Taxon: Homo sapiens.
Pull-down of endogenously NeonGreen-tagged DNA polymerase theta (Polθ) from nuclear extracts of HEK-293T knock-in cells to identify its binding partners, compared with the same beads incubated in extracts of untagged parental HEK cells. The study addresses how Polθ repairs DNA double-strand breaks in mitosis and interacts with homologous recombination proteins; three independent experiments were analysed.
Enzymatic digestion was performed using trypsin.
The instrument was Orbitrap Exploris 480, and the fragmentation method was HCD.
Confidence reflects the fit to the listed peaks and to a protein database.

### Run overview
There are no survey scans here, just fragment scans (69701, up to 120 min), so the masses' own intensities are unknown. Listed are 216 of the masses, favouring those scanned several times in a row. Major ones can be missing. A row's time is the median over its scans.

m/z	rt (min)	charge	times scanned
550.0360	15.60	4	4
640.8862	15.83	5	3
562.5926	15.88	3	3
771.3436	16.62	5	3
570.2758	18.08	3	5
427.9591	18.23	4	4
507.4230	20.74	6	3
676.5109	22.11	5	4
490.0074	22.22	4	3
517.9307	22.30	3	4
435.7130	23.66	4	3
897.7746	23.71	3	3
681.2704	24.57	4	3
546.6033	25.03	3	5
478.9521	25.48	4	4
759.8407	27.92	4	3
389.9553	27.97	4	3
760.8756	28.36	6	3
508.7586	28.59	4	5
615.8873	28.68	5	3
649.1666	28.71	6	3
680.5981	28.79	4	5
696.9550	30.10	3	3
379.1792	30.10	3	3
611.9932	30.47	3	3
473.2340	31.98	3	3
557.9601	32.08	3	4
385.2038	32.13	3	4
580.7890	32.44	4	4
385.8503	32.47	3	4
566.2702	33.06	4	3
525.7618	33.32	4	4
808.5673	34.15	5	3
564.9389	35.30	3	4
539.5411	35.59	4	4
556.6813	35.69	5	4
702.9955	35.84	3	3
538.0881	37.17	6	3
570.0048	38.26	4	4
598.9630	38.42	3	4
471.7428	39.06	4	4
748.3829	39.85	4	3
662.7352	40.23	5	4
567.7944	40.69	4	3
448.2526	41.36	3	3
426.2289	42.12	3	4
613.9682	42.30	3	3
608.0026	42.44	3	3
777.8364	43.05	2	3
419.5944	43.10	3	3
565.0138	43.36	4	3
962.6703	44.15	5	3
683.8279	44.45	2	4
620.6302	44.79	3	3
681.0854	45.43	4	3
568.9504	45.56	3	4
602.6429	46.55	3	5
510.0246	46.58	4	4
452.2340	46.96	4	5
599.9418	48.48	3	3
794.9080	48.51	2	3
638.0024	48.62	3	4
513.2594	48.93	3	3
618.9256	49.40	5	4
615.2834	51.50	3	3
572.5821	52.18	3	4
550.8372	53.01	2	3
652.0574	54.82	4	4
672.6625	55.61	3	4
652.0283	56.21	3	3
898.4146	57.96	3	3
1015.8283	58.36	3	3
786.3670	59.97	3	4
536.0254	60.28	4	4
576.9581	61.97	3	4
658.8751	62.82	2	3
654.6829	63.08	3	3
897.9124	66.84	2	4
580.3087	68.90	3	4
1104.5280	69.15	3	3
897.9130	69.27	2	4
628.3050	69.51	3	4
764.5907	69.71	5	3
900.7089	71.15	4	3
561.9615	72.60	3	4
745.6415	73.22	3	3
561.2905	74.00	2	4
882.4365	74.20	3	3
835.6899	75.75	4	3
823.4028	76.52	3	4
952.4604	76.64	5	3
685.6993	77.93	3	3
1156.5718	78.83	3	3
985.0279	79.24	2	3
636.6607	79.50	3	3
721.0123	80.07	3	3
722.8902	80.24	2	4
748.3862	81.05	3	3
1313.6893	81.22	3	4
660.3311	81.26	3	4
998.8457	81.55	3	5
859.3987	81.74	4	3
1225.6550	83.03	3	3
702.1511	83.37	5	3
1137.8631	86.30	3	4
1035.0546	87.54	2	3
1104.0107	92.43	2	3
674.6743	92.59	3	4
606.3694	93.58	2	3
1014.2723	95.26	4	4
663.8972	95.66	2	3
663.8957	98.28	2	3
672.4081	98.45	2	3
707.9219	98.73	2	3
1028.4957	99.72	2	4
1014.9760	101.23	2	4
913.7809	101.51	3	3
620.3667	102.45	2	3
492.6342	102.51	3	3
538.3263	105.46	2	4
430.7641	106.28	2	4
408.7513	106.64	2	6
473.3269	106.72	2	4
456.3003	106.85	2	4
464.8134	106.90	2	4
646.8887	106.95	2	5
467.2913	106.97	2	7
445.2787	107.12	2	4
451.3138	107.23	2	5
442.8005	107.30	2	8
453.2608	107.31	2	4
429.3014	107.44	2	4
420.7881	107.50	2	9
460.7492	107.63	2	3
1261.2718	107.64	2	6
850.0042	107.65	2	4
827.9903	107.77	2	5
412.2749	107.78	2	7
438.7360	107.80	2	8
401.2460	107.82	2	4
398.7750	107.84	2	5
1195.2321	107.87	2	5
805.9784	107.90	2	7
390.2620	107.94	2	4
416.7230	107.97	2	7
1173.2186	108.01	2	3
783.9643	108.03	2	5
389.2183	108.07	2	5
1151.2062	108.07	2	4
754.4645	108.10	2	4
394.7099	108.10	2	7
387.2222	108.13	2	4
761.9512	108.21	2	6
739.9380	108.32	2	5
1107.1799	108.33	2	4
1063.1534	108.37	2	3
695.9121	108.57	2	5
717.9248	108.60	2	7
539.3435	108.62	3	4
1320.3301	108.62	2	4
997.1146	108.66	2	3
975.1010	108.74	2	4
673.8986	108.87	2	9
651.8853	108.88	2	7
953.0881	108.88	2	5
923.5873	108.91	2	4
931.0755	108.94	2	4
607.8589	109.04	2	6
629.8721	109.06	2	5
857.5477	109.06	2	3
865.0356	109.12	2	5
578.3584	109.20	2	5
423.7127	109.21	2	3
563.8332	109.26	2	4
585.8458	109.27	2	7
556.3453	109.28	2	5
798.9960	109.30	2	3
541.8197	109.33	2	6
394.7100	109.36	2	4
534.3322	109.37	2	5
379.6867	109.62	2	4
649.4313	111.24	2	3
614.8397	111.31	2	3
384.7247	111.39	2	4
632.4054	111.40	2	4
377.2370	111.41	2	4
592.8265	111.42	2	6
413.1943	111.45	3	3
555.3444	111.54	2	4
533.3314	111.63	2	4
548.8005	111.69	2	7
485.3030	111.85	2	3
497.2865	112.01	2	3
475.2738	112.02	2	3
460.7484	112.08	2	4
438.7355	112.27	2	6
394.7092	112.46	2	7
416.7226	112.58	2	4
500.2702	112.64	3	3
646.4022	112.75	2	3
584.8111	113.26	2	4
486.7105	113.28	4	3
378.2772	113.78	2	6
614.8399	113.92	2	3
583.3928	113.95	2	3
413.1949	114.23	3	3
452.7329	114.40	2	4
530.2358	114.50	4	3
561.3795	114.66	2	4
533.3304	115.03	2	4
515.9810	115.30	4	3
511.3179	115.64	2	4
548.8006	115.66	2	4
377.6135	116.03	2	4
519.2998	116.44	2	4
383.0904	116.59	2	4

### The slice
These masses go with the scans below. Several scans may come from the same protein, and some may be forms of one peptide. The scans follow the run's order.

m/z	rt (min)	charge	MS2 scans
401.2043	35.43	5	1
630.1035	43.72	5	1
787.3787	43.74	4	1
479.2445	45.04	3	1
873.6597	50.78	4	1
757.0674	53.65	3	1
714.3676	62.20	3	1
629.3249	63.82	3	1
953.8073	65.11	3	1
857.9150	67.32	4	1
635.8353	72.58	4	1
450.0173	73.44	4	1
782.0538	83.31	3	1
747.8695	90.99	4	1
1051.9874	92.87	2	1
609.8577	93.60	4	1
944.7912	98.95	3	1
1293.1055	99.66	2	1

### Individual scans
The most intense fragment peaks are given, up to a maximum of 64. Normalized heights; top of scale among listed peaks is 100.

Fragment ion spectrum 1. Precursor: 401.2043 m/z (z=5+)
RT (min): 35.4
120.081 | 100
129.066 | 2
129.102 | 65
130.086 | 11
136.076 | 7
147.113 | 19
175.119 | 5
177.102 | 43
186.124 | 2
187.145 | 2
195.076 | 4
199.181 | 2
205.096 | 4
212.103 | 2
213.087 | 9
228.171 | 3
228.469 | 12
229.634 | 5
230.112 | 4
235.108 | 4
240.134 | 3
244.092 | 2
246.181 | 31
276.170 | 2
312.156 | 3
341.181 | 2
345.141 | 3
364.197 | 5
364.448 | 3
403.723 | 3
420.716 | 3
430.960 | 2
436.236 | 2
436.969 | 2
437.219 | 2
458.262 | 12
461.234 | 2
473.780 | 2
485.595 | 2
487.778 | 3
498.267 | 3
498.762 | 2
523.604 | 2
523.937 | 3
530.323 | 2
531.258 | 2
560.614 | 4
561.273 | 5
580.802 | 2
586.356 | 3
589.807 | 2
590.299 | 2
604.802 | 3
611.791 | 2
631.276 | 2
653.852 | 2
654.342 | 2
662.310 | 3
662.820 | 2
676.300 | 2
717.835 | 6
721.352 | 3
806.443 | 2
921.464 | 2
Match: GFTQDFKEKDGYKPDVK
Probability: 99%
Source protein: U4/U6.U5 tri-snRNP-associated protein 1 (SART1, O43290)
Interpreted peaks:
m/z 120.081: imm(F)
m/z 129.102: y1-H2O
m/z 177.102: a2
m/z 246.181: y2
m/z 147.113: y1
m/z 458.262: y4
m/z 130.086: y1-NH3
m/z 213.087: int(PD)
m/z 136.076: imm(Y)
m/z 229.634: y4++
m/z 230.112: int(TQ)
m/z 205.096: b2
m/z 403.723: y7++
m/z 312.156: int(PDV)
m/z 523.937: y13+++ iso1
m/z 345.141: int(TQD)
m/z 228.171: y2-H2O
m/z 586.356: y5
m/z 589.807: y10++
m/z 244.092: int(QD)
m/z 461.234: y8++
m/z 921.464: y8
m/z 276.170: int(FK)
m/z 580.802: y10-H2O++
m/z 212.103: int(TQ-H2O)
m/z 653.852: y11++
m/z 436.236: y11+++
m/z 523.604: y13+++
m/z 341.181: int(KPD)
m/z 806.443: y7

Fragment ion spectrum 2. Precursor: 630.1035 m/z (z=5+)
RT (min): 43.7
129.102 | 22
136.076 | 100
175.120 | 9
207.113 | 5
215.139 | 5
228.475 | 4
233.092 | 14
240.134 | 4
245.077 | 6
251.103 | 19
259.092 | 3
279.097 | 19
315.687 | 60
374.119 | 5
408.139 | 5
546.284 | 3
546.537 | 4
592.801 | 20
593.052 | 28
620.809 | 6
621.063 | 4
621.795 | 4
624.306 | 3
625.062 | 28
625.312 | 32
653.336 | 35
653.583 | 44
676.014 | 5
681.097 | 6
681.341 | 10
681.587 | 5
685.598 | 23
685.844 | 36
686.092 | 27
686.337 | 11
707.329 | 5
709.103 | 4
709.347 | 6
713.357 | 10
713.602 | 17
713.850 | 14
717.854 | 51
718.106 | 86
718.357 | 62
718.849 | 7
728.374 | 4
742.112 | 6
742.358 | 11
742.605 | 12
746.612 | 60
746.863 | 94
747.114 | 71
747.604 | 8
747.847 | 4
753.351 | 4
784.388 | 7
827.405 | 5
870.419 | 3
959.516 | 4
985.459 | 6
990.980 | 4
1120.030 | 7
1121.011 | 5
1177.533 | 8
Match: YDEELEGERPHSFRLEQGGTADGLRER
Probability: 60%
Source protein: U4/U6.U5 tri-snRNP-associated protein 1 (SART1, O43290), if the peptide is right
Interpreted peaks:
m/z 136.076: imm(Y)
m/z 315.687: y5++
m/z 279.097: b2
m/z 251.103: a2
m/z 175.120: y1
m/z 985.459: b16-H2O++
m/z 676.014: y18+++
m/z 408.139: b3
m/z 728.374: y6-NH3

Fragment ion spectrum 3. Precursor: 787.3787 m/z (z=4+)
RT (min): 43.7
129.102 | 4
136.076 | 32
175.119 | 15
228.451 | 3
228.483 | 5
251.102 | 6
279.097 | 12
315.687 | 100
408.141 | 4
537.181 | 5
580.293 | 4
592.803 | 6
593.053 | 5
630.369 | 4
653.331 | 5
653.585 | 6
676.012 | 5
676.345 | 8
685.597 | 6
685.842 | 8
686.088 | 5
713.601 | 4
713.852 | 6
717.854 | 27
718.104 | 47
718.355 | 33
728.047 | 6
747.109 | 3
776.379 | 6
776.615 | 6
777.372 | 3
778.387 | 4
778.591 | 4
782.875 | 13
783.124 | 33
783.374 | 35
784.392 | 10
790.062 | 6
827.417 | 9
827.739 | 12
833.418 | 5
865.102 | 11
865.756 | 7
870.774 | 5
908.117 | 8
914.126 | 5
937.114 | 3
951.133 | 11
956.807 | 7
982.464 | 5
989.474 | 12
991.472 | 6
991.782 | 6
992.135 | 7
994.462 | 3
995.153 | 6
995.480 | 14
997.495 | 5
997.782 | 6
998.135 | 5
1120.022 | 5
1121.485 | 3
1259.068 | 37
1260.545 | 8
Match: YDEELEGERPHSFRLEQGGTADGLRER
Probability: 90%
Source protein: U4/U6.U5 tri-snRNP-associated protein 1 (SART1, O43290)
Interpreted peaks:
m/z 315.687: y5++
m/z 718.104: y25++++ iso1
m/z 1259.068: b22++
m/z 783.374: p-NH3++++ iso1
m/z 783.124: p-NH3++++
m/z 718.355: y25++++ iso2
m/z 136.076: imm(Y)
m/z 717.854: y25++++
m/z 175.119: y1
m/z 995.480: y26+++ iso1
m/z 782.875: p-H2O++++
m/z 279.097: b2
m/z 685.842: y24++++ iso1
m/z 676.345: y18+++ iso1
m/z 956.807: y25+++
m/z 995.153: y26+++
m/z 251.102: a2
m/z 790.062: y21+++
m/z 728.047: y19+++
m/z 991.472: b26+++
m/z 685.597: y24++++
m/z 686.088: y24++++ iso2
m/z 537.181: b4
m/z 676.012: y18+++
m/z 870.774: y23+++
m/z 408.141: b3
m/z 630.369: y5
m/z 580.293: y11++
m/z 1121.485: b9
m/z 994.462: b16++

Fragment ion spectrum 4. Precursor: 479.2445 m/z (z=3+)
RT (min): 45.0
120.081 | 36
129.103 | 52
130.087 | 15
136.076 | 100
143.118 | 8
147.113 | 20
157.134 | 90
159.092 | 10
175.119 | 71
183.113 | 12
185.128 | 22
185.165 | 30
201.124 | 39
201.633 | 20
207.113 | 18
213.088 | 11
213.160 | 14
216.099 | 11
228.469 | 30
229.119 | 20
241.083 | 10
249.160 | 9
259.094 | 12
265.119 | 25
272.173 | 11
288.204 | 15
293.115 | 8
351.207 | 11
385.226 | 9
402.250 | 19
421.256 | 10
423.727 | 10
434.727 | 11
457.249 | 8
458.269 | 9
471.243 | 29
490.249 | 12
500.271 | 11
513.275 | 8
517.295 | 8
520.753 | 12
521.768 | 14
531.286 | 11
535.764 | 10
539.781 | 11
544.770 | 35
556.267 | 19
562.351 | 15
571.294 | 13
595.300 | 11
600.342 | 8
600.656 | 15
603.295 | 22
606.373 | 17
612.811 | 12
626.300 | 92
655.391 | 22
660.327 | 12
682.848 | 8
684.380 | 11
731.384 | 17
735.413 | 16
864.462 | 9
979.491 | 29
Match: no confident match

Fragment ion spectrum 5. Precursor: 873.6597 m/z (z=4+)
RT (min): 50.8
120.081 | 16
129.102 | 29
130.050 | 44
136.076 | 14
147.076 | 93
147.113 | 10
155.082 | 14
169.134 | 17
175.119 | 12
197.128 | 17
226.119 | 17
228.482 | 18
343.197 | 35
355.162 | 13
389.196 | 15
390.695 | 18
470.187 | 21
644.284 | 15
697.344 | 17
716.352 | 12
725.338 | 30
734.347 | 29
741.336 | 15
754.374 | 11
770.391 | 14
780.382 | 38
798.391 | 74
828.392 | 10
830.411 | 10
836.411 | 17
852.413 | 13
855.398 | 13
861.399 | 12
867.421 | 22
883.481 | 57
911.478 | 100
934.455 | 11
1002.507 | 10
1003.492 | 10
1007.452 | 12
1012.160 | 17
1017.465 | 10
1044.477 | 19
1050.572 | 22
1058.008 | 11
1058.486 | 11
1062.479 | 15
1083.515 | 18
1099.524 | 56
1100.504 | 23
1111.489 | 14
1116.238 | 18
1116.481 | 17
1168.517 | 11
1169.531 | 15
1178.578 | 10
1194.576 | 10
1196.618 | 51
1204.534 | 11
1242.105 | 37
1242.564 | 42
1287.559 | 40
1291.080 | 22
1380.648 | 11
Match: RMTPPGGTLPGAEDVYGGSRDT[+79.9663]PPHHGVQTPVQ
Probability: 65%
Alternatives: RMTPPGGTLPGAEDVY[+79.9663]GGSRDTPPHHGVQTPVQ - 10%; RMTPPGGTLPGAEDVYGGS[+79.9663]RDTPPHHGVQTPVQ - 10%
The fragments leave the site open.
Source protein: POU domain, class 3, transcription factor 2 (POU3F2, P20265)
Interpreted peaks, taking the likeliest candidate:
m/z 911.478: b9
m/z 147.076: y1
m/z 798.391: b8
m/z 883.481: a9
m/z 1099.524: b22-H3PO4++
m/z 1196.618: y11
m/z 130.050: y1-NH3
m/z 1242.564: y23++
m/z 780.382: b8-H2O
m/z 343.197: y3
m/z 1291.080: y24++
m/z 470.187: int(PGAED)
m/z 390.695: b8-H2O++
m/z 697.344: b7
m/z 226.119: int(PGA)
m/z 197.128: int(PV)
m/z 169.134: int(PV-CO)
m/z 389.196: b3
m/z 155.082: int(PG)
m/z 136.076: imm(Y)
m/z 355.162: int(PGAE)
m/z 1380.648: b14
m/z 1058.008: b21++
m/z 1002.507: y9

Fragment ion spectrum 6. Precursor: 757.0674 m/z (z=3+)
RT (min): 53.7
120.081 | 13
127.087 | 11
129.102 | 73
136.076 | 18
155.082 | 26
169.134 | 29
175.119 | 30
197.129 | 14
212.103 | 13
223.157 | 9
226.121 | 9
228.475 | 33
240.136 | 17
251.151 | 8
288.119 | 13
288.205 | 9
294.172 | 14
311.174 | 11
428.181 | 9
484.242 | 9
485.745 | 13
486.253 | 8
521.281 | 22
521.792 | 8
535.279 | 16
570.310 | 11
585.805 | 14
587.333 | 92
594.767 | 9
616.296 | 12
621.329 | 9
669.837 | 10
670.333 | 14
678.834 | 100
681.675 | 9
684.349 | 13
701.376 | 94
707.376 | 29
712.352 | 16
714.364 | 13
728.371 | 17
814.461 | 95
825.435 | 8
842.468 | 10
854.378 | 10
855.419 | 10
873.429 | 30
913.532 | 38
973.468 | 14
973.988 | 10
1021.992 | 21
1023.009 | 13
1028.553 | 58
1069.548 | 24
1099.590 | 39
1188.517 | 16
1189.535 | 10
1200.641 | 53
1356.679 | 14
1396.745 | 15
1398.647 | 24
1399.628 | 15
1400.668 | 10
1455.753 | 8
Match: KEAGTKEEPVTADVINPMALR
Probability: 99%
Source protein: U4/U6.U5 tri-snRNP-associated protein 1 (SART1, O43290)
Interpreted peaks:
m/z 678.834: b13++
m/z 814.461: y7
m/z 701.376: y6
m/z 587.333: y5
m/z 1028.553: y9
m/z 1200.641: y11
m/z 1099.590: y10
m/z 913.532: y8
m/z 873.429: b8
m/z 175.119: y1
m/z 169.134: int(PV-CO)
m/z 1069.548: b10
m/z 240.136: b2-H2O
m/z 728.371: b14++
m/z 535.279: b10++
m/z 1396.745: y13
m/z 585.805: b11++
m/z 197.129: int(PV)
m/z 294.172: y5++
m/z 1356.679: b13
m/z 670.333: b13-NH3++
m/z 212.103: int(NP)
m/z 485.745: b9++
m/z 714.364: y20+++
m/z 684.349: y6-NH3
m/z 288.119: int(TAD)
m/z 311.174: b3-H2O
m/z 570.310: y5-NH3
m/z 855.419: b8-H2O
m/z 669.837: b13-H2O++
m/z 484.242: int(KEEP)
m/z 288.205: y2
m/z 621.329: b12++
m/z 1455.753: b14

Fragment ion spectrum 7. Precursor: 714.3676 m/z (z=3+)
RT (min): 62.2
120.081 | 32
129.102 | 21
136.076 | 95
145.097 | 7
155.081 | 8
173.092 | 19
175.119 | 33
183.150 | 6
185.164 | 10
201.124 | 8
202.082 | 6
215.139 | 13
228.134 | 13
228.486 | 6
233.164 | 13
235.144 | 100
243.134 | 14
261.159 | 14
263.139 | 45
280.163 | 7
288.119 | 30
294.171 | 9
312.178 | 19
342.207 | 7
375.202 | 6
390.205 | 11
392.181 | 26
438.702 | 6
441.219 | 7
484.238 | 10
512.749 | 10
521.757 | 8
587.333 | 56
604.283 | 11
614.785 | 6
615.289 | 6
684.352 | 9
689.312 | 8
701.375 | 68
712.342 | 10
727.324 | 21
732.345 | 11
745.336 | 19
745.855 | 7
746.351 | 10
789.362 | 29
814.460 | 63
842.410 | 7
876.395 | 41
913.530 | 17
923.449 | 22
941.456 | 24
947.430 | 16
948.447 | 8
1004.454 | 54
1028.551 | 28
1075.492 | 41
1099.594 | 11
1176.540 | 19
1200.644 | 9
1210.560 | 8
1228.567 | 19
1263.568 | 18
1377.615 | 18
Relative to scan 6, this peptide measures about 128.10 Da lighter. Recurring here: scan 6's y5, y5++, y6, y7, y8, y9, y10 and y11. Moved by the same mass, divided by the ion's charge: that scan's b8 to 745.336 (b7 here), b10 to 941.456 (b9 here), b11++ to 521.757 (b10++ here), b13 to 1228.567 (b12 here), b13++ to 614.785 (b12++ here).
Match: EAGTKEEPVTADVINPMALR
Probability: 90%
Source protein: U4/U6.U5 tri-snRNP-associated protein 1 (SART1, O43290)
Interpreted peaks:
m/z 701.375: y6
m/z 814.460: y7
m/z 587.333: y5
m/z 175.119: y1
m/z 288.119: int(TAD)
m/z 1028.551: y9
m/z 941.456: b9
m/z 923.449: b9-H2O
m/z 727.324: b7-H2O
m/z 1228.567: b12
m/z 745.336: b7
m/z 173.092: a2
m/z 913.530: y8
m/z 1099.594: y10
m/z 484.238: int(KEEP)
m/z 512.749: b10-H2O++
m/z 1200.644: y11
m/z 294.171: y5++
m/z 684.352: y6-NH3
m/z 521.757: b10++
m/z 1210.560: b12-H2O
m/z 615.289: b12++ iso1
m/z 614.785: b12++
Apparently also in the isolation window: YVELFLNSTAGASGGAYEHR (3+, m/z 714.68): b2 263.139, y2 312.178, b3 392.181, y3 441.219, y4 604.283, y6 732.345, y7 789.362, y8 876.395, y9 947.430, y10 1004.454, y11 1075.492, y12 1176.540, y13 1263.568, y14 1377.615

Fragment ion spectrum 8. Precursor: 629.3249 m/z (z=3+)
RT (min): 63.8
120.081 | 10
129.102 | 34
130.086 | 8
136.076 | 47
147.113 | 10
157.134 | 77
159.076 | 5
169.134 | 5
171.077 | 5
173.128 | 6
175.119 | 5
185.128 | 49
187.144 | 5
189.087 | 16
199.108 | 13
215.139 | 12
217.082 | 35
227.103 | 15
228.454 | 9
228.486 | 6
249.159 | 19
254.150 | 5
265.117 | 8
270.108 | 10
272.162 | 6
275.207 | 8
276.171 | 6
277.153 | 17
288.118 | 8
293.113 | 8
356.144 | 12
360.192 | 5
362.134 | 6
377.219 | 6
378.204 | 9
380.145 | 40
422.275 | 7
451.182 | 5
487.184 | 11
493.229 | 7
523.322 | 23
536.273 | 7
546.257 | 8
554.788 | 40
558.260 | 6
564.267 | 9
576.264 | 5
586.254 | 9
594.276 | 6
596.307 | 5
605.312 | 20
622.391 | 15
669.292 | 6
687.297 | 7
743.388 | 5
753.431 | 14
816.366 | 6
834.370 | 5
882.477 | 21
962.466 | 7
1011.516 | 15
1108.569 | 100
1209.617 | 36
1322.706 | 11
Match: LASEYLTPEEMVTFKK
Probability: 99%
Source protein: U4/U6.U5 tri-snRNP-associated protein 1 (SART1, O43290)
Interpreted peaks:
m/z 1108.569: y9
m/z 157.134: a2
m/z 185.128: b2
m/z 136.076: imm(Y)
m/z 554.788: y9++
m/z 380.145: int(SEY)
m/z 1209.617: y10
m/z 217.082: int(SE)
m/z 129.102: y1-H2O
m/z 523.322: y4
m/z 882.477: y7
m/z 605.312: y10++
m/z 249.159: int(YL-CO)
m/z 277.153: int(YL)
m/z 189.087: int(SE-CO)
m/z 227.103: int(PE)
m/z 1011.516: y8
m/z 622.391: y5
m/z 753.431: y6
m/z 199.108: int(TP)
m/z 215.139: int(LT)
m/z 356.144: int(PEE)
m/z 1322.706: y11
m/z 487.184: int(PEEM)
m/z 270.108: int(ASE-H2O)
m/z 120.081: imm(F)
m/z 147.113: y1
m/z 378.204: int(YLT)
m/z 586.254: int(PEEMV)
m/z 564.267: b5
m/z 293.113: int(EY)
m/z 275.207: y2
m/z 546.257: b5-H2O
m/z 130.086: y1-NH3
m/z 265.117: int(EY-CO)
m/z 288.118: int(ASE)
m/z 422.275: y3
m/z 493.229: int(SEYL)
m/z 536.273: a5
m/z 687.297: int(PEEMVT)
m/z 276.171: int(FK)
m/z 362.134: int(SEY-H2O)
m/z 377.219: y6++
m/z 272.162: b3
m/z 451.182: int(ASEY)
m/z 187.144: int(LT-CO)
m/z 159.076: int(AS)
m/z 596.307: y10-H2O++
m/z 743.388: y12++
m/z 254.150: b3-H2O
m/z 360.192: int(YLT-H2O)

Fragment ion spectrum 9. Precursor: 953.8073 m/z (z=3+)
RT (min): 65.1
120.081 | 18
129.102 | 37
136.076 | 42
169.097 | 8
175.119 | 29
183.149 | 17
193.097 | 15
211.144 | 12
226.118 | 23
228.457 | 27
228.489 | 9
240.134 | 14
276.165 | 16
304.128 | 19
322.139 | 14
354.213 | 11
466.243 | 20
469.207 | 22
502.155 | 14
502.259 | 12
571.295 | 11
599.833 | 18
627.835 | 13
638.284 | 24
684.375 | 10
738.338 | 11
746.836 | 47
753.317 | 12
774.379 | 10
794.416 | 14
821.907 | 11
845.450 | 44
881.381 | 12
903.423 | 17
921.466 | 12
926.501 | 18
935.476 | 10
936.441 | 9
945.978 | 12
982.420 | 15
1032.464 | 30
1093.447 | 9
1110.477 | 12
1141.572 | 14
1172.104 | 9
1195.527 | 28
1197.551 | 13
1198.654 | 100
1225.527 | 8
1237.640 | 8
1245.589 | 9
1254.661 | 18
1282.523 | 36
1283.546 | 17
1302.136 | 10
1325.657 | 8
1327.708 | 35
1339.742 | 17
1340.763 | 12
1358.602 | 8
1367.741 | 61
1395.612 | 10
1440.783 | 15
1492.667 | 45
Match: EKEVVVRADDLLPLGDQTQDGDFGSR
Probability: 95%
Source protein: U4/U6.U5 tri-snRNP-associated protein 1 (SART1, O43290)
Interpreted peaks:
m/z 1367.741: b12
m/z 746.836: y14++
m/z 1492.667: y14
m/z 1282.523: y12
m/z 175.119: y1
m/z 638.284: y6
m/z 466.243: y4
m/z 1254.661: b11
m/z 120.081: imm(F)
m/z 982.420: y9
m/z 240.134: b2-H2O
m/z 1141.572: b10
m/z 627.835: b11++
m/z 1110.477: y10
m/z 881.381: y8
m/z 753.317: y7
m/z 571.295: b10++
m/z 1395.612: y13
m/z 684.375: b12++
m/z 1093.447: y10-NH3
m/z 1225.527: y11
m/z 1237.640: b11-NH3

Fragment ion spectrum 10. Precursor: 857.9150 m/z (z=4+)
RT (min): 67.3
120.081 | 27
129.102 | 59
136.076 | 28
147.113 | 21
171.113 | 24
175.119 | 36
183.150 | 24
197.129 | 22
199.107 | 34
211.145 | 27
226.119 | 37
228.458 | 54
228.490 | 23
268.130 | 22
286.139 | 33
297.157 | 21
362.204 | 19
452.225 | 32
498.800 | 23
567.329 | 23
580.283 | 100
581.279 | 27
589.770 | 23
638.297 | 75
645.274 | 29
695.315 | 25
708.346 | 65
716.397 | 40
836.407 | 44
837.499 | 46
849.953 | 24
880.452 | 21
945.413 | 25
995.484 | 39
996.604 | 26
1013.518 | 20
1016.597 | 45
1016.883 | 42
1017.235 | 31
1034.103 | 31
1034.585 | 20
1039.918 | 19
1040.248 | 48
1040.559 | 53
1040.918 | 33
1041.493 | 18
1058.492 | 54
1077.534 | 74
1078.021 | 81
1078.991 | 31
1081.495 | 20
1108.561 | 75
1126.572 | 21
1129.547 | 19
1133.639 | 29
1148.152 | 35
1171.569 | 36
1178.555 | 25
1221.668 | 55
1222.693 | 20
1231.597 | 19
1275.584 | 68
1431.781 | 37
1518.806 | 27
Match: [+42.0106]-ATAASNHYSLLTSSASIVHAEPPGGMQQGAGGYR
Probability: 90%
Source protein: POU domain, class 3, transcription factor 2 (POU3F2, P20265)
Interpreted peaks:
m/z 580.283: y6
m/z 638.297: y13++
m/z 1077.534: b21++
m/z 1275.584: y13
m/z 708.346: y7
m/z 1058.492: b10
m/z 836.407: y8
m/z 1171.569: b11
m/z 175.119: y1
m/z 286.139: b3
m/z 452.225: y4
m/z 1078.991: y22++
m/z 136.076: imm(Y)
m/z 1178.555: y12
m/z 945.413: b9
m/z 695.315: b7
m/z 589.770: y12++
m/z 268.130: b3-H2O
m/z 1081.495: y11
m/z 1129.547: y23++
m/z 1231.597: b25++

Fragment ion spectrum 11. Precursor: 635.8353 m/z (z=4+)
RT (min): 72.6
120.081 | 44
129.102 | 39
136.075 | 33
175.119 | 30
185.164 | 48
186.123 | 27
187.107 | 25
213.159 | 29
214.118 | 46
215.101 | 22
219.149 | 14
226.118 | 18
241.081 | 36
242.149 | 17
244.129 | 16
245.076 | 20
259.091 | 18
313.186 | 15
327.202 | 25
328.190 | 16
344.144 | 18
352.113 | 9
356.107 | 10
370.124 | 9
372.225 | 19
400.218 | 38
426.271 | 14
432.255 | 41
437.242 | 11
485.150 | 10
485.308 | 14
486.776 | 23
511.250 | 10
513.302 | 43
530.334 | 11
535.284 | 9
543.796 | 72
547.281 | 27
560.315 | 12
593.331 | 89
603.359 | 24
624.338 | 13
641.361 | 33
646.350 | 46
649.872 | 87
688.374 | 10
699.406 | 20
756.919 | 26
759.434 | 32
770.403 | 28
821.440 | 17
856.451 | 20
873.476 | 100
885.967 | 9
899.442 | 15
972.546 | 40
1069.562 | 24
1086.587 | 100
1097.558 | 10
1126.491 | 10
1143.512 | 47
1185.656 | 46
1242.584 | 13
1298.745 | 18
Match: DKGVLQEEEDVLVNVNLVDKER
Probability: 95%
Source protein: U4/U6.U5 tri-snRNP-associated protein 1 (SART1, O43290)
Interpreted peaks:
m/z 1086.587: y9
m/z 873.476: y7
m/z 593.331: y10++
m/z 649.872: y11++
m/z 543.796: y9++
m/z 185.164: int(VL-CO)
m/z 1143.512: b10
m/z 1185.656: y10
m/z 214.118: int(VN)
m/z 646.350: y5
m/z 513.302: b5
m/z 432.255: y3
m/z 972.546: y8
m/z 400.218: b4
m/z 241.081: int(EE-H2O)
m/z 641.361: b6
m/z 759.434: y6
m/z 175.119: y1
m/z 213.159: int(VL)
m/z 770.403: b7
m/z 547.281: y4
m/z 186.123: int(KG)
m/z 756.919: y13++
m/z 187.107: int(DV-CO)
m/z 327.202: int(LVN)
m/z 1069.562: y9-NH3
m/z 486.776: y8++
m/z 215.101: int(DV)
m/z 245.076: int(ED)
m/z 856.451: y7-NH3
m/z 699.406: y12++
m/z 372.225: a4
m/z 344.144: int(EDV)
m/z 1298.745: y11
m/z 259.091: int(EE)
m/z 226.118: b2-H2O
m/z 821.440: y14++
m/z 242.149: int(LQ)
m/z 244.129: b2
m/z 899.442: b8
m/z 313.186: int(VNV)
m/z 485.308: a5
m/z 426.271: int(VLVN)
m/z 624.338: b6-NH3
m/z 1242.584: b11
m/z 437.242: y7++
m/z 1126.491: b10-NH3
m/z 535.284: y9-NH3++
m/z 885.967: y15++

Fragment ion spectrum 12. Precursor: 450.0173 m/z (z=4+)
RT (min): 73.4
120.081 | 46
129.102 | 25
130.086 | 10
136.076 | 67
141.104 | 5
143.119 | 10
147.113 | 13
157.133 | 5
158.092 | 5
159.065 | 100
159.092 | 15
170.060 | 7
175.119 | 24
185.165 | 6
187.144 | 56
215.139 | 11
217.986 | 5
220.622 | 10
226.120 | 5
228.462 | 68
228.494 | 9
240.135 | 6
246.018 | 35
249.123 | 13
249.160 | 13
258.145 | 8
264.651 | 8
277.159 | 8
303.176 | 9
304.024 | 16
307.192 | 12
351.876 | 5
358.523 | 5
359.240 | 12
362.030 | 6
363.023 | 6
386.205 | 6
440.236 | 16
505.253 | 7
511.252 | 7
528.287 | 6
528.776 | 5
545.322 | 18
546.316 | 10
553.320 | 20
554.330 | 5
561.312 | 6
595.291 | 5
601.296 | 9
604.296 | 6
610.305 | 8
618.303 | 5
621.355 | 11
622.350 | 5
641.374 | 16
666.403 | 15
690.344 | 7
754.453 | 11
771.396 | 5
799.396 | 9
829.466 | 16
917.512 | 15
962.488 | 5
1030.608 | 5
Match: TLGSLRNILYLLHQR
Probability: 99%
Source protein: Peroxisomal membrane protein PMP34 (SLC25A17, O43808)
Interpreted peaks:
m/z 136.076: imm(Y)
m/z 187.144: a2
m/z 175.119: y1
m/z 553.320: y4
m/z 440.236: y3
m/z 829.466: y6
m/z 666.403: y5
m/z 754.453: y12-H2O++
m/z 215.139: b2
m/z 220.622: y3++
m/z 303.176: y2
m/z 258.145: int(LGS)
m/z 277.159: y4++
m/z 240.135: int(LGS-H2O)
m/z 158.092: y1-NH3

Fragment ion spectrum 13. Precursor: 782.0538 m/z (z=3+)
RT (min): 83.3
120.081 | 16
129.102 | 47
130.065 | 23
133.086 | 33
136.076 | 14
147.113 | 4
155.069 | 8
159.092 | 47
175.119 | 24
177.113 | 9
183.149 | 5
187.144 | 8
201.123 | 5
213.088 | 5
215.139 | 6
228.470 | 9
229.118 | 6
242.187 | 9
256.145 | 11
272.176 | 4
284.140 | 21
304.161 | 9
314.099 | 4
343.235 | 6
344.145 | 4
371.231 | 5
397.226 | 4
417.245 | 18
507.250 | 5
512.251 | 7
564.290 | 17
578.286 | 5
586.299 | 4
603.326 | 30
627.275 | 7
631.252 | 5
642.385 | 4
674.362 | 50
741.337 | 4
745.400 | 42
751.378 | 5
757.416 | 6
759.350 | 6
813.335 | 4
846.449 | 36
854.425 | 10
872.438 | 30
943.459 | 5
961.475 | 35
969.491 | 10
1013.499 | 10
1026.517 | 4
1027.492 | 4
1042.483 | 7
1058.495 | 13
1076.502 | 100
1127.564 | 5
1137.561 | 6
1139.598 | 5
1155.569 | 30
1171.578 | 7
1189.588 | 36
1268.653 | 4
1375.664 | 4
Match: IKTLGEDDPWLDDTAAWIER
Probability: 98%
Source protein: U4/U6.U5 tri-snRNP-associated protein 1 (SART1, O43290)
Interpreted peaks:
m/z 1076.502: y9
m/z 674.362: y5
m/z 159.092: imm(W)
m/z 745.400: y6
m/z 846.449: y7
m/z 1189.588: y10
m/z 961.475: y8
m/z 603.326: y4
m/z 1155.569: b10
m/z 872.438: b8
m/z 175.119: y1
m/z 284.140: int(PW)
m/z 417.245: y3
m/z 1058.495: y9-H2O
m/z 256.145: int(PW-CO)
m/z 969.491: b9
m/z 854.425: b8-H2O
m/z 242.187: b2
m/z 304.161: y2
m/z 187.144: int(TL-CO)
m/z 1171.578: y10-H2O
m/z 627.275: int(PWLDD)
m/z 512.251: int(DPWL)
m/z 229.118: int(LD)
m/z 757.416: b7
m/z 1137.561: b10-H2O
m/z 215.139: int(TL)
m/z 343.235: b3
m/z 213.088: int(DP)
m/z 943.459: y8-H2O
m/z 578.286: b10++
m/z 201.123: int(LD-CO)
m/z 1375.664: y11
m/z 642.385: b6
m/z 344.145: int(LDD)
m/z 397.226: int(PWL)
m/z 586.299: y4-NH3
m/z 1268.653: b11
m/z 741.337: b13-NH3++

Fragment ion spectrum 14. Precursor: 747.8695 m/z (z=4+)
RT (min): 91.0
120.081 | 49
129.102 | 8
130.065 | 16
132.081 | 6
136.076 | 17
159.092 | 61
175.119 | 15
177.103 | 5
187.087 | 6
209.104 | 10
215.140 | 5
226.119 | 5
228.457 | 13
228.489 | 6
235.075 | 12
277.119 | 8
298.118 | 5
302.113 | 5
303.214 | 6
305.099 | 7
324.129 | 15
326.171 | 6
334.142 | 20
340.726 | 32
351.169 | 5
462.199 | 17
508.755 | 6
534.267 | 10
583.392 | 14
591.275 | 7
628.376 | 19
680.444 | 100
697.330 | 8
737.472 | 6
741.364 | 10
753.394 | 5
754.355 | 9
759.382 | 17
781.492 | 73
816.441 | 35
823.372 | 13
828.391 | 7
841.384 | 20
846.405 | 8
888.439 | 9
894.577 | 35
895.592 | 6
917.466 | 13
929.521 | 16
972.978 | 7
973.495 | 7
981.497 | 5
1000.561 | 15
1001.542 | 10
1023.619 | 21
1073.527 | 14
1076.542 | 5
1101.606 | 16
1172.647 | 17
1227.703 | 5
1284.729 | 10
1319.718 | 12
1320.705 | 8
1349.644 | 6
Match: AHDPLYGSWQGGVDWFATAIGMPVEKR
Probability: 99%
Source protein: Major facilitator superfamily domain-containing protein 10 (MFSD10, Q14728)
Interpreted peaks:
m/z 159.092: imm(W)
m/z 120.081: imm(F)
m/z 816.441: y7
m/z 841.384: b8
m/z 628.376: y5
m/z 1172.647: y11
m/z 136.076: imm(Y)
m/z 1101.606: y10
m/z 929.521: y8
m/z 175.119: y1
m/z 324.129: b3
m/z 1000.561: y9
m/z 917.466: y17++
m/z 823.372: b8-H2O
m/z 1319.718: y12
m/z 534.267: b5
m/z 209.104: b2
m/z 754.355: b7
m/z 697.330: b6
m/z 972.978: y18-NH3++
m/z 303.214: y2
m/z 326.171: int(DPL)
m/z 981.497: y18++
m/z 753.394: y13++
m/z 302.113: int(DW)
Apparently also in the isolation window: M[+15.9949]SVQPTVSLGGFEITPPVVLR (3+, m/z 748.41): b2 235.075, b3 334.142, b4 462.199, y5 583.392, y6 680.444, y7 781.492, b8 846.405, y8 894.577, y9 1023.619, b11 1073.527, y11 1227.703, y12 1284.729, b13 1349.644

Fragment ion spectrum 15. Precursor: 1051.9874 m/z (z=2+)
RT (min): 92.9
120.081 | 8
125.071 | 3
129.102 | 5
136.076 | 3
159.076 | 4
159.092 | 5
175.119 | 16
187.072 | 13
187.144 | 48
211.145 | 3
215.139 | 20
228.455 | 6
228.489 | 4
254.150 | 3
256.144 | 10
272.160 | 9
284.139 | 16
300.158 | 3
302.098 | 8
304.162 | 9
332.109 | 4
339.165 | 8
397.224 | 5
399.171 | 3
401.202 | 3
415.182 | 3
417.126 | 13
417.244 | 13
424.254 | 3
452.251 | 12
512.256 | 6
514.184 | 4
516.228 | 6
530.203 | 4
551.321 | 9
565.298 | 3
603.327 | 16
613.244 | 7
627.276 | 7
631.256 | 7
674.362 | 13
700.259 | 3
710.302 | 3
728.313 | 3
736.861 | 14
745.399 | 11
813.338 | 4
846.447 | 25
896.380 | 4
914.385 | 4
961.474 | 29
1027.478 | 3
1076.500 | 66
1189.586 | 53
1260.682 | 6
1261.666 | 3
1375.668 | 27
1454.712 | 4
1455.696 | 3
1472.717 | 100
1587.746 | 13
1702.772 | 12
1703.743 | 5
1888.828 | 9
Compared with scan 13, the neutral mass is about 241.18 Da lighter. Recurring here: scan 13's y4, y5, y6, y7, y8, y9, y10 and y11. Shifted by that mass: scan 13's b6 to 401.202 (b4 here), b7 to 516.228 (b5 here), b8 to 631.256 (b6 here), b9 to 728.313 (b7 here), b10 to 914.385 (b8 here).
Match: TLGEDDPWLDDTAAWIER
Probability: 99%
Source protein: U4/U6.U5 tri-snRNP-associated protein 1 (SART1, O43290)
Interpreted peaks:
m/z 1472.717: y12
m/z 1076.500: y9
m/z 1189.586: y10
m/z 187.144: a2
m/z 961.474: y8
m/z 1375.668: y11
m/z 846.447: y7
m/z 215.139: b2
m/z 175.119: y1
m/z 284.139: int(PW)
m/z 603.327: y4
m/z 736.861: y12++
m/z 417.244: y3
m/z 417.126: int(GEDD)
m/z 187.072: int(GE)
m/z 674.362: y5
m/z 1587.746: y13
m/z 1702.772: y14
m/z 745.399: y6
m/z 256.144: int(PW-CO)
m/z 304.162: y2
m/z 1888.828: y16
m/z 272.160: b3
m/z 302.098: int(GED)
m/z 613.244: b6-H2O
m/z 631.256: b6
m/z 627.276: int(PWLDD)
m/z 516.228: b5
m/z 159.092: imm(W)
m/z 397.224: int(PWL)
m/z 159.076: int(GE-CO)
m/z 914.385: b8
m/z 896.380: b8-H2O
m/z 1454.712: y12-H2O
m/z 332.109: int(DDT)
m/z 401.202: b4
m/z 728.313: b7
m/z 710.302: b7-H2O
m/z 1455.696: y12-NH3
m/z 1027.478: b9
m/z 415.182: int(LGED)
m/z 254.150: b3-H2O

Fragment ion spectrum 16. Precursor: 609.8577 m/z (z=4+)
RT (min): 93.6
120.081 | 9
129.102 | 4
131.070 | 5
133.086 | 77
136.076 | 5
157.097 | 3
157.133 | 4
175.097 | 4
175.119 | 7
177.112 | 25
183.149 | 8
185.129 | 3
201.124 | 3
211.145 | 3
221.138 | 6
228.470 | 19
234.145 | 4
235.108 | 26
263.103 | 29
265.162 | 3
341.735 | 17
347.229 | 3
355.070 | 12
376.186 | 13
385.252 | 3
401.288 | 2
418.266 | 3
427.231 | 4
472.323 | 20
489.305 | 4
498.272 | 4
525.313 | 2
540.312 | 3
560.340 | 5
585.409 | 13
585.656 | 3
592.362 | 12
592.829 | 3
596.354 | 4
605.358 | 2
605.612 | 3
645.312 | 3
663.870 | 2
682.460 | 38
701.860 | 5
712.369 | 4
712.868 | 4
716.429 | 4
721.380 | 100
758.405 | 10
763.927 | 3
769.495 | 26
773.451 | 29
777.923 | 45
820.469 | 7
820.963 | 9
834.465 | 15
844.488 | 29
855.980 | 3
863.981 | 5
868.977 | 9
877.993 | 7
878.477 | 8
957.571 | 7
Match: RAPSIALGFRDAADLLSPLALLR
Probability: 99%
Source protein: Major facilitator superfamily domain-containing protein 10 (MFSD10, Q14728)
Interpreted peaks:
m/z 721.380: b14++
m/z 777.923: b15++
m/z 682.460: y6
m/z 769.495: y7
m/z 472.323: y4
m/z 341.735: y6++
m/z 834.465: b16++
m/z 585.409: y5
m/z 120.081: imm(F)
m/z 868.977: b17-H2O++
m/z 183.149: int(PL-CO)
m/z 175.119: y1
m/z 877.993: b17++
m/z 596.354: b6
m/z 712.868: b14-NH3++
m/z 712.369: b14-H2O++
m/z 157.133: int(IA-CO)
m/z 605.612: p-H2O++++ iso1
m/z 211.145: int(PL)
m/z 855.980: y16-NH3++
m/z 201.124: int(SI)
m/z 592.829: b11++
m/z 385.252: y7++
m/z 185.129: int(IA)
m/z 585.656: b17+++
m/z 525.313: b5
m/z 663.870: b13++
m/z 605.358: p-H2O++++
m/z 401.288: y3
Apparently also in the isolation window: DFLAGGVAAAISK (2+, m/z 610.34): y2 234.145, b2 263.103, y3 347.229, b3 376.186, y4 418.266, y5 489.305, y6 560.340, y8 716.429, y9 773.451, y10 844.488, y11 957.571

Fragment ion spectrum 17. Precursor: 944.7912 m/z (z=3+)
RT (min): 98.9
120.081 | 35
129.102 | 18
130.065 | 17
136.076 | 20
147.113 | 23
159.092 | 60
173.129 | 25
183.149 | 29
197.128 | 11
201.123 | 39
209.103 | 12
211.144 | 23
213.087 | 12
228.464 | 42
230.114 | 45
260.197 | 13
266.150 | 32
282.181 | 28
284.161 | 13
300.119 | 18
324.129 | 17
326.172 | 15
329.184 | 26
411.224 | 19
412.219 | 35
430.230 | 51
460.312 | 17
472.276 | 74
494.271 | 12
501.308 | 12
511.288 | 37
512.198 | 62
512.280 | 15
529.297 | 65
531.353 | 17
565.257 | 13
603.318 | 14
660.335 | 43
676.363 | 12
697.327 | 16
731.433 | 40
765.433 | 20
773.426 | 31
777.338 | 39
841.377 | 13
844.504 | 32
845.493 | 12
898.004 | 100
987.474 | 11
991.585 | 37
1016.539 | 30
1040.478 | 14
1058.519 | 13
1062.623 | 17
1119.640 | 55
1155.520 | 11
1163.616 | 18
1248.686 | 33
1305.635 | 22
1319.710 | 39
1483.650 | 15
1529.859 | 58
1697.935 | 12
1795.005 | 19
Relative to scan 14, this peptide measures about 156.10 Da lighter. Shared peaks include that scan's b2, b3, b6 and b8. Shifted by that mass: scan 14's y2 to 147.113 (y1 here), y5 to 472.276 (y4 here), y7 to 660.335 (y6 here), y8 to 773.426 (y7 here), y11 to 1016.539 (y10 here).
Match: AHDPLYGSWQGGVDWFATAIGMPVEK
Probability: 99%
Source protein: Major facilitator superfamily domain-containing protein 10 (MFSD10, Q14728)
Interpreted peaks:
m/z 472.276: y4
m/z 159.092: imm(W)
m/z 660.335: y6
m/z 120.081: imm(F)
m/z 773.426: y7
m/z 1016.539: y10
m/z 147.113: y1
m/z 136.076: imm(Y)
m/z 129.102: y1-H2O
m/z 1163.616: y11
m/z 324.129: b3
m/z 697.327: b6
m/z 1483.650: b14
m/z 326.172: int(DPL)
m/z 603.318: y5
m/z 841.377: b8
m/z 209.103: b2
m/z 1155.520: b10
m/z 987.474: y18-H2O++
Apparently also in the isolation window: TVTQVPSDPDPPAPLAEGAFLAEASLLK (3+, m/z 945.50): b2 201.123, y2 260.197, b4 430.230, y4 460.312, b5 529.297, y5 531.353, y7 731.433, y9 991.585, y10 1062.623, y11 1119.640, y12 1248.686, b13 1305.635, y13 1319.710, y15 1529.859, y17 1697.935, y18 1795.005

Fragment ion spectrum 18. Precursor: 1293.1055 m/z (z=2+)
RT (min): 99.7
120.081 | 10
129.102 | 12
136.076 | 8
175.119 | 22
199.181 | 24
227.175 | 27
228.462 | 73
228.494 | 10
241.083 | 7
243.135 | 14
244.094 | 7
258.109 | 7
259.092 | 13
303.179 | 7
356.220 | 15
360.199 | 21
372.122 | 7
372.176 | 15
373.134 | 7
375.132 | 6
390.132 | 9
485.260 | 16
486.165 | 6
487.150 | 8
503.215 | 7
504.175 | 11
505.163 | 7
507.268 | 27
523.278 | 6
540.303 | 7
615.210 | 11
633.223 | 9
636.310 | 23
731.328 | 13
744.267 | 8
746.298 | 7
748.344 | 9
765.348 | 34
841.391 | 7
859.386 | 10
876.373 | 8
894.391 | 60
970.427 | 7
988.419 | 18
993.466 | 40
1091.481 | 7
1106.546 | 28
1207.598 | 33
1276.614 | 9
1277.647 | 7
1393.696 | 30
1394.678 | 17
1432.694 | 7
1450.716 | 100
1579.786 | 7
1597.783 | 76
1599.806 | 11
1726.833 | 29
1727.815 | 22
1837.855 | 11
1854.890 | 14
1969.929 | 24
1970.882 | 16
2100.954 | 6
Match: LLEEMDQEFGVSTLVEEEFGQR
Probability: 99%
Source protein: U4/U6.U5 tri-snRNP-associated protein 1 (SART1, O43290)
Interpreted peaks:
m/z 1450.716: y13
m/z 1597.783: y14
m/z 894.391: y7
m/z 993.466: y8
m/z 765.348: y6
m/z 1207.598: y10
m/z 1393.696: y12
m/z 1726.833: y15
m/z 1106.546: y9
m/z 507.268: y4
m/z 227.175: b2
m/z 199.181: a2
m/z 1969.929: y17
m/z 636.310: y5
m/z 175.119: y1
m/z 360.199: y3
m/z 988.419: b8
m/z 485.260: b4
m/z 372.176: int(LEE)
m/z 356.220: b3
m/z 1854.890: y16
m/z 243.135: int(LE)
m/z 731.328: b6
m/z 259.092: int(EE)
m/z 504.175: int(EMDQ)
m/z 1837.855: y16-NH3
m/z 859.386: b7
m/z 120.081: imm(F)
m/z 390.132: int(EEM)
m/z 1276.614: y11-H2O
m/z 505.163: int(EEMD)
m/z 303.179: y2
m/z 503.215: int(LEEM)
m/z 244.094: int(DQ)
m/z 970.427: b8-H2O
m/z 1579.786: y14-H2O
m/z 241.083: int(EE-H2O)
m/z 1432.694: y13-H2O
m/z 258.109: int(QE)
m/z 372.122: int(EEM-H2O)
m/z 373.134: int(DQE)
m/z 2100.954: y18
m/z 375.132: int(MDQ)

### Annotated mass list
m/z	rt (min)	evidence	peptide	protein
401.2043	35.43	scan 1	GFTQDFKEKDGYKPDVK	SART1
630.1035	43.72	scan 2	YDEELEGERPHSFRLEQGGTADGLRER (uncertain)	SART1, if the peptide is right
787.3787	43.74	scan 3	YDEELEGERPHSFRLEQGGTADGLRER	SART1
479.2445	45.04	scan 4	unknown	-
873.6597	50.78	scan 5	RMTPPGGTLPGAEDVYGGSRDT[+79.9663]PPHHGVQTPVQ (site uncertain)	POU3F2
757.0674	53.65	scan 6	KEAGTKEEPVTADVINPMALR	SART1
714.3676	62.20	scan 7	EAGTKEEPVTADVINPMALR	SART1
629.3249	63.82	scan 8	LASEYLTPEEMVTFKK	SART1
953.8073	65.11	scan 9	EKEVVVRADDLLPLGDQTQDGDFGSR	SART1
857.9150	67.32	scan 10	[+42.0106]-ATAASNHYSLLTSSASIVHAEPPGGMQQGAGGYR	POU3F2
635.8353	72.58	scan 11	DKGVLQEEEDVLVNVNLVDKER	SART1
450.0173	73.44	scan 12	TLGSLRNILYLLHQR	SLC25A17
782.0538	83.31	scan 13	IKTLGEDDPWLDDTAAWIER	SART1
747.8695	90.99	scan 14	AHDPLYGSWQGGVDWFATAIGMPVEKR	MFSD10
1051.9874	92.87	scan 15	TLGEDDPWLDDTAAWIER	SART1
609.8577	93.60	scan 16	RAPSIALGFRDAADLLSPLALLR	MFSD10
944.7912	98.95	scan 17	AHDPLYGSWQGGVDWFATAIGMPVEK	MFSD10
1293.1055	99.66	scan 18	LLEEMDQEFGVSTLVEEEFGQR	SART1

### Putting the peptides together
- Scans 1, 3, 6, 7, 8, 9, 11, 13, 15 and 18: 10 peptides of U4/U6.U5 tri-snRNP-associated protein 1 (SART1, O43290). These scans cover residues 142-162, 187-206, 223-244, 278-299, 337-363, 386-401, 413-438 and 693-709 of its 800 residues. Scan 2 may belong here too.
- Scans 5 and 10: 2 peptides of POU domain, class 3, transcription factor 2 (POU3F2, P20265). These scans cover residues 2-35 and 411-443 of its 443 residues.
- Scans 14, 16 and 17: 3 peptides of Major facilitator superfamily domain-containing protein 10 (MFSD10, Q14728). These scans cover residues 56-82 and 231-253 of its 455 residues.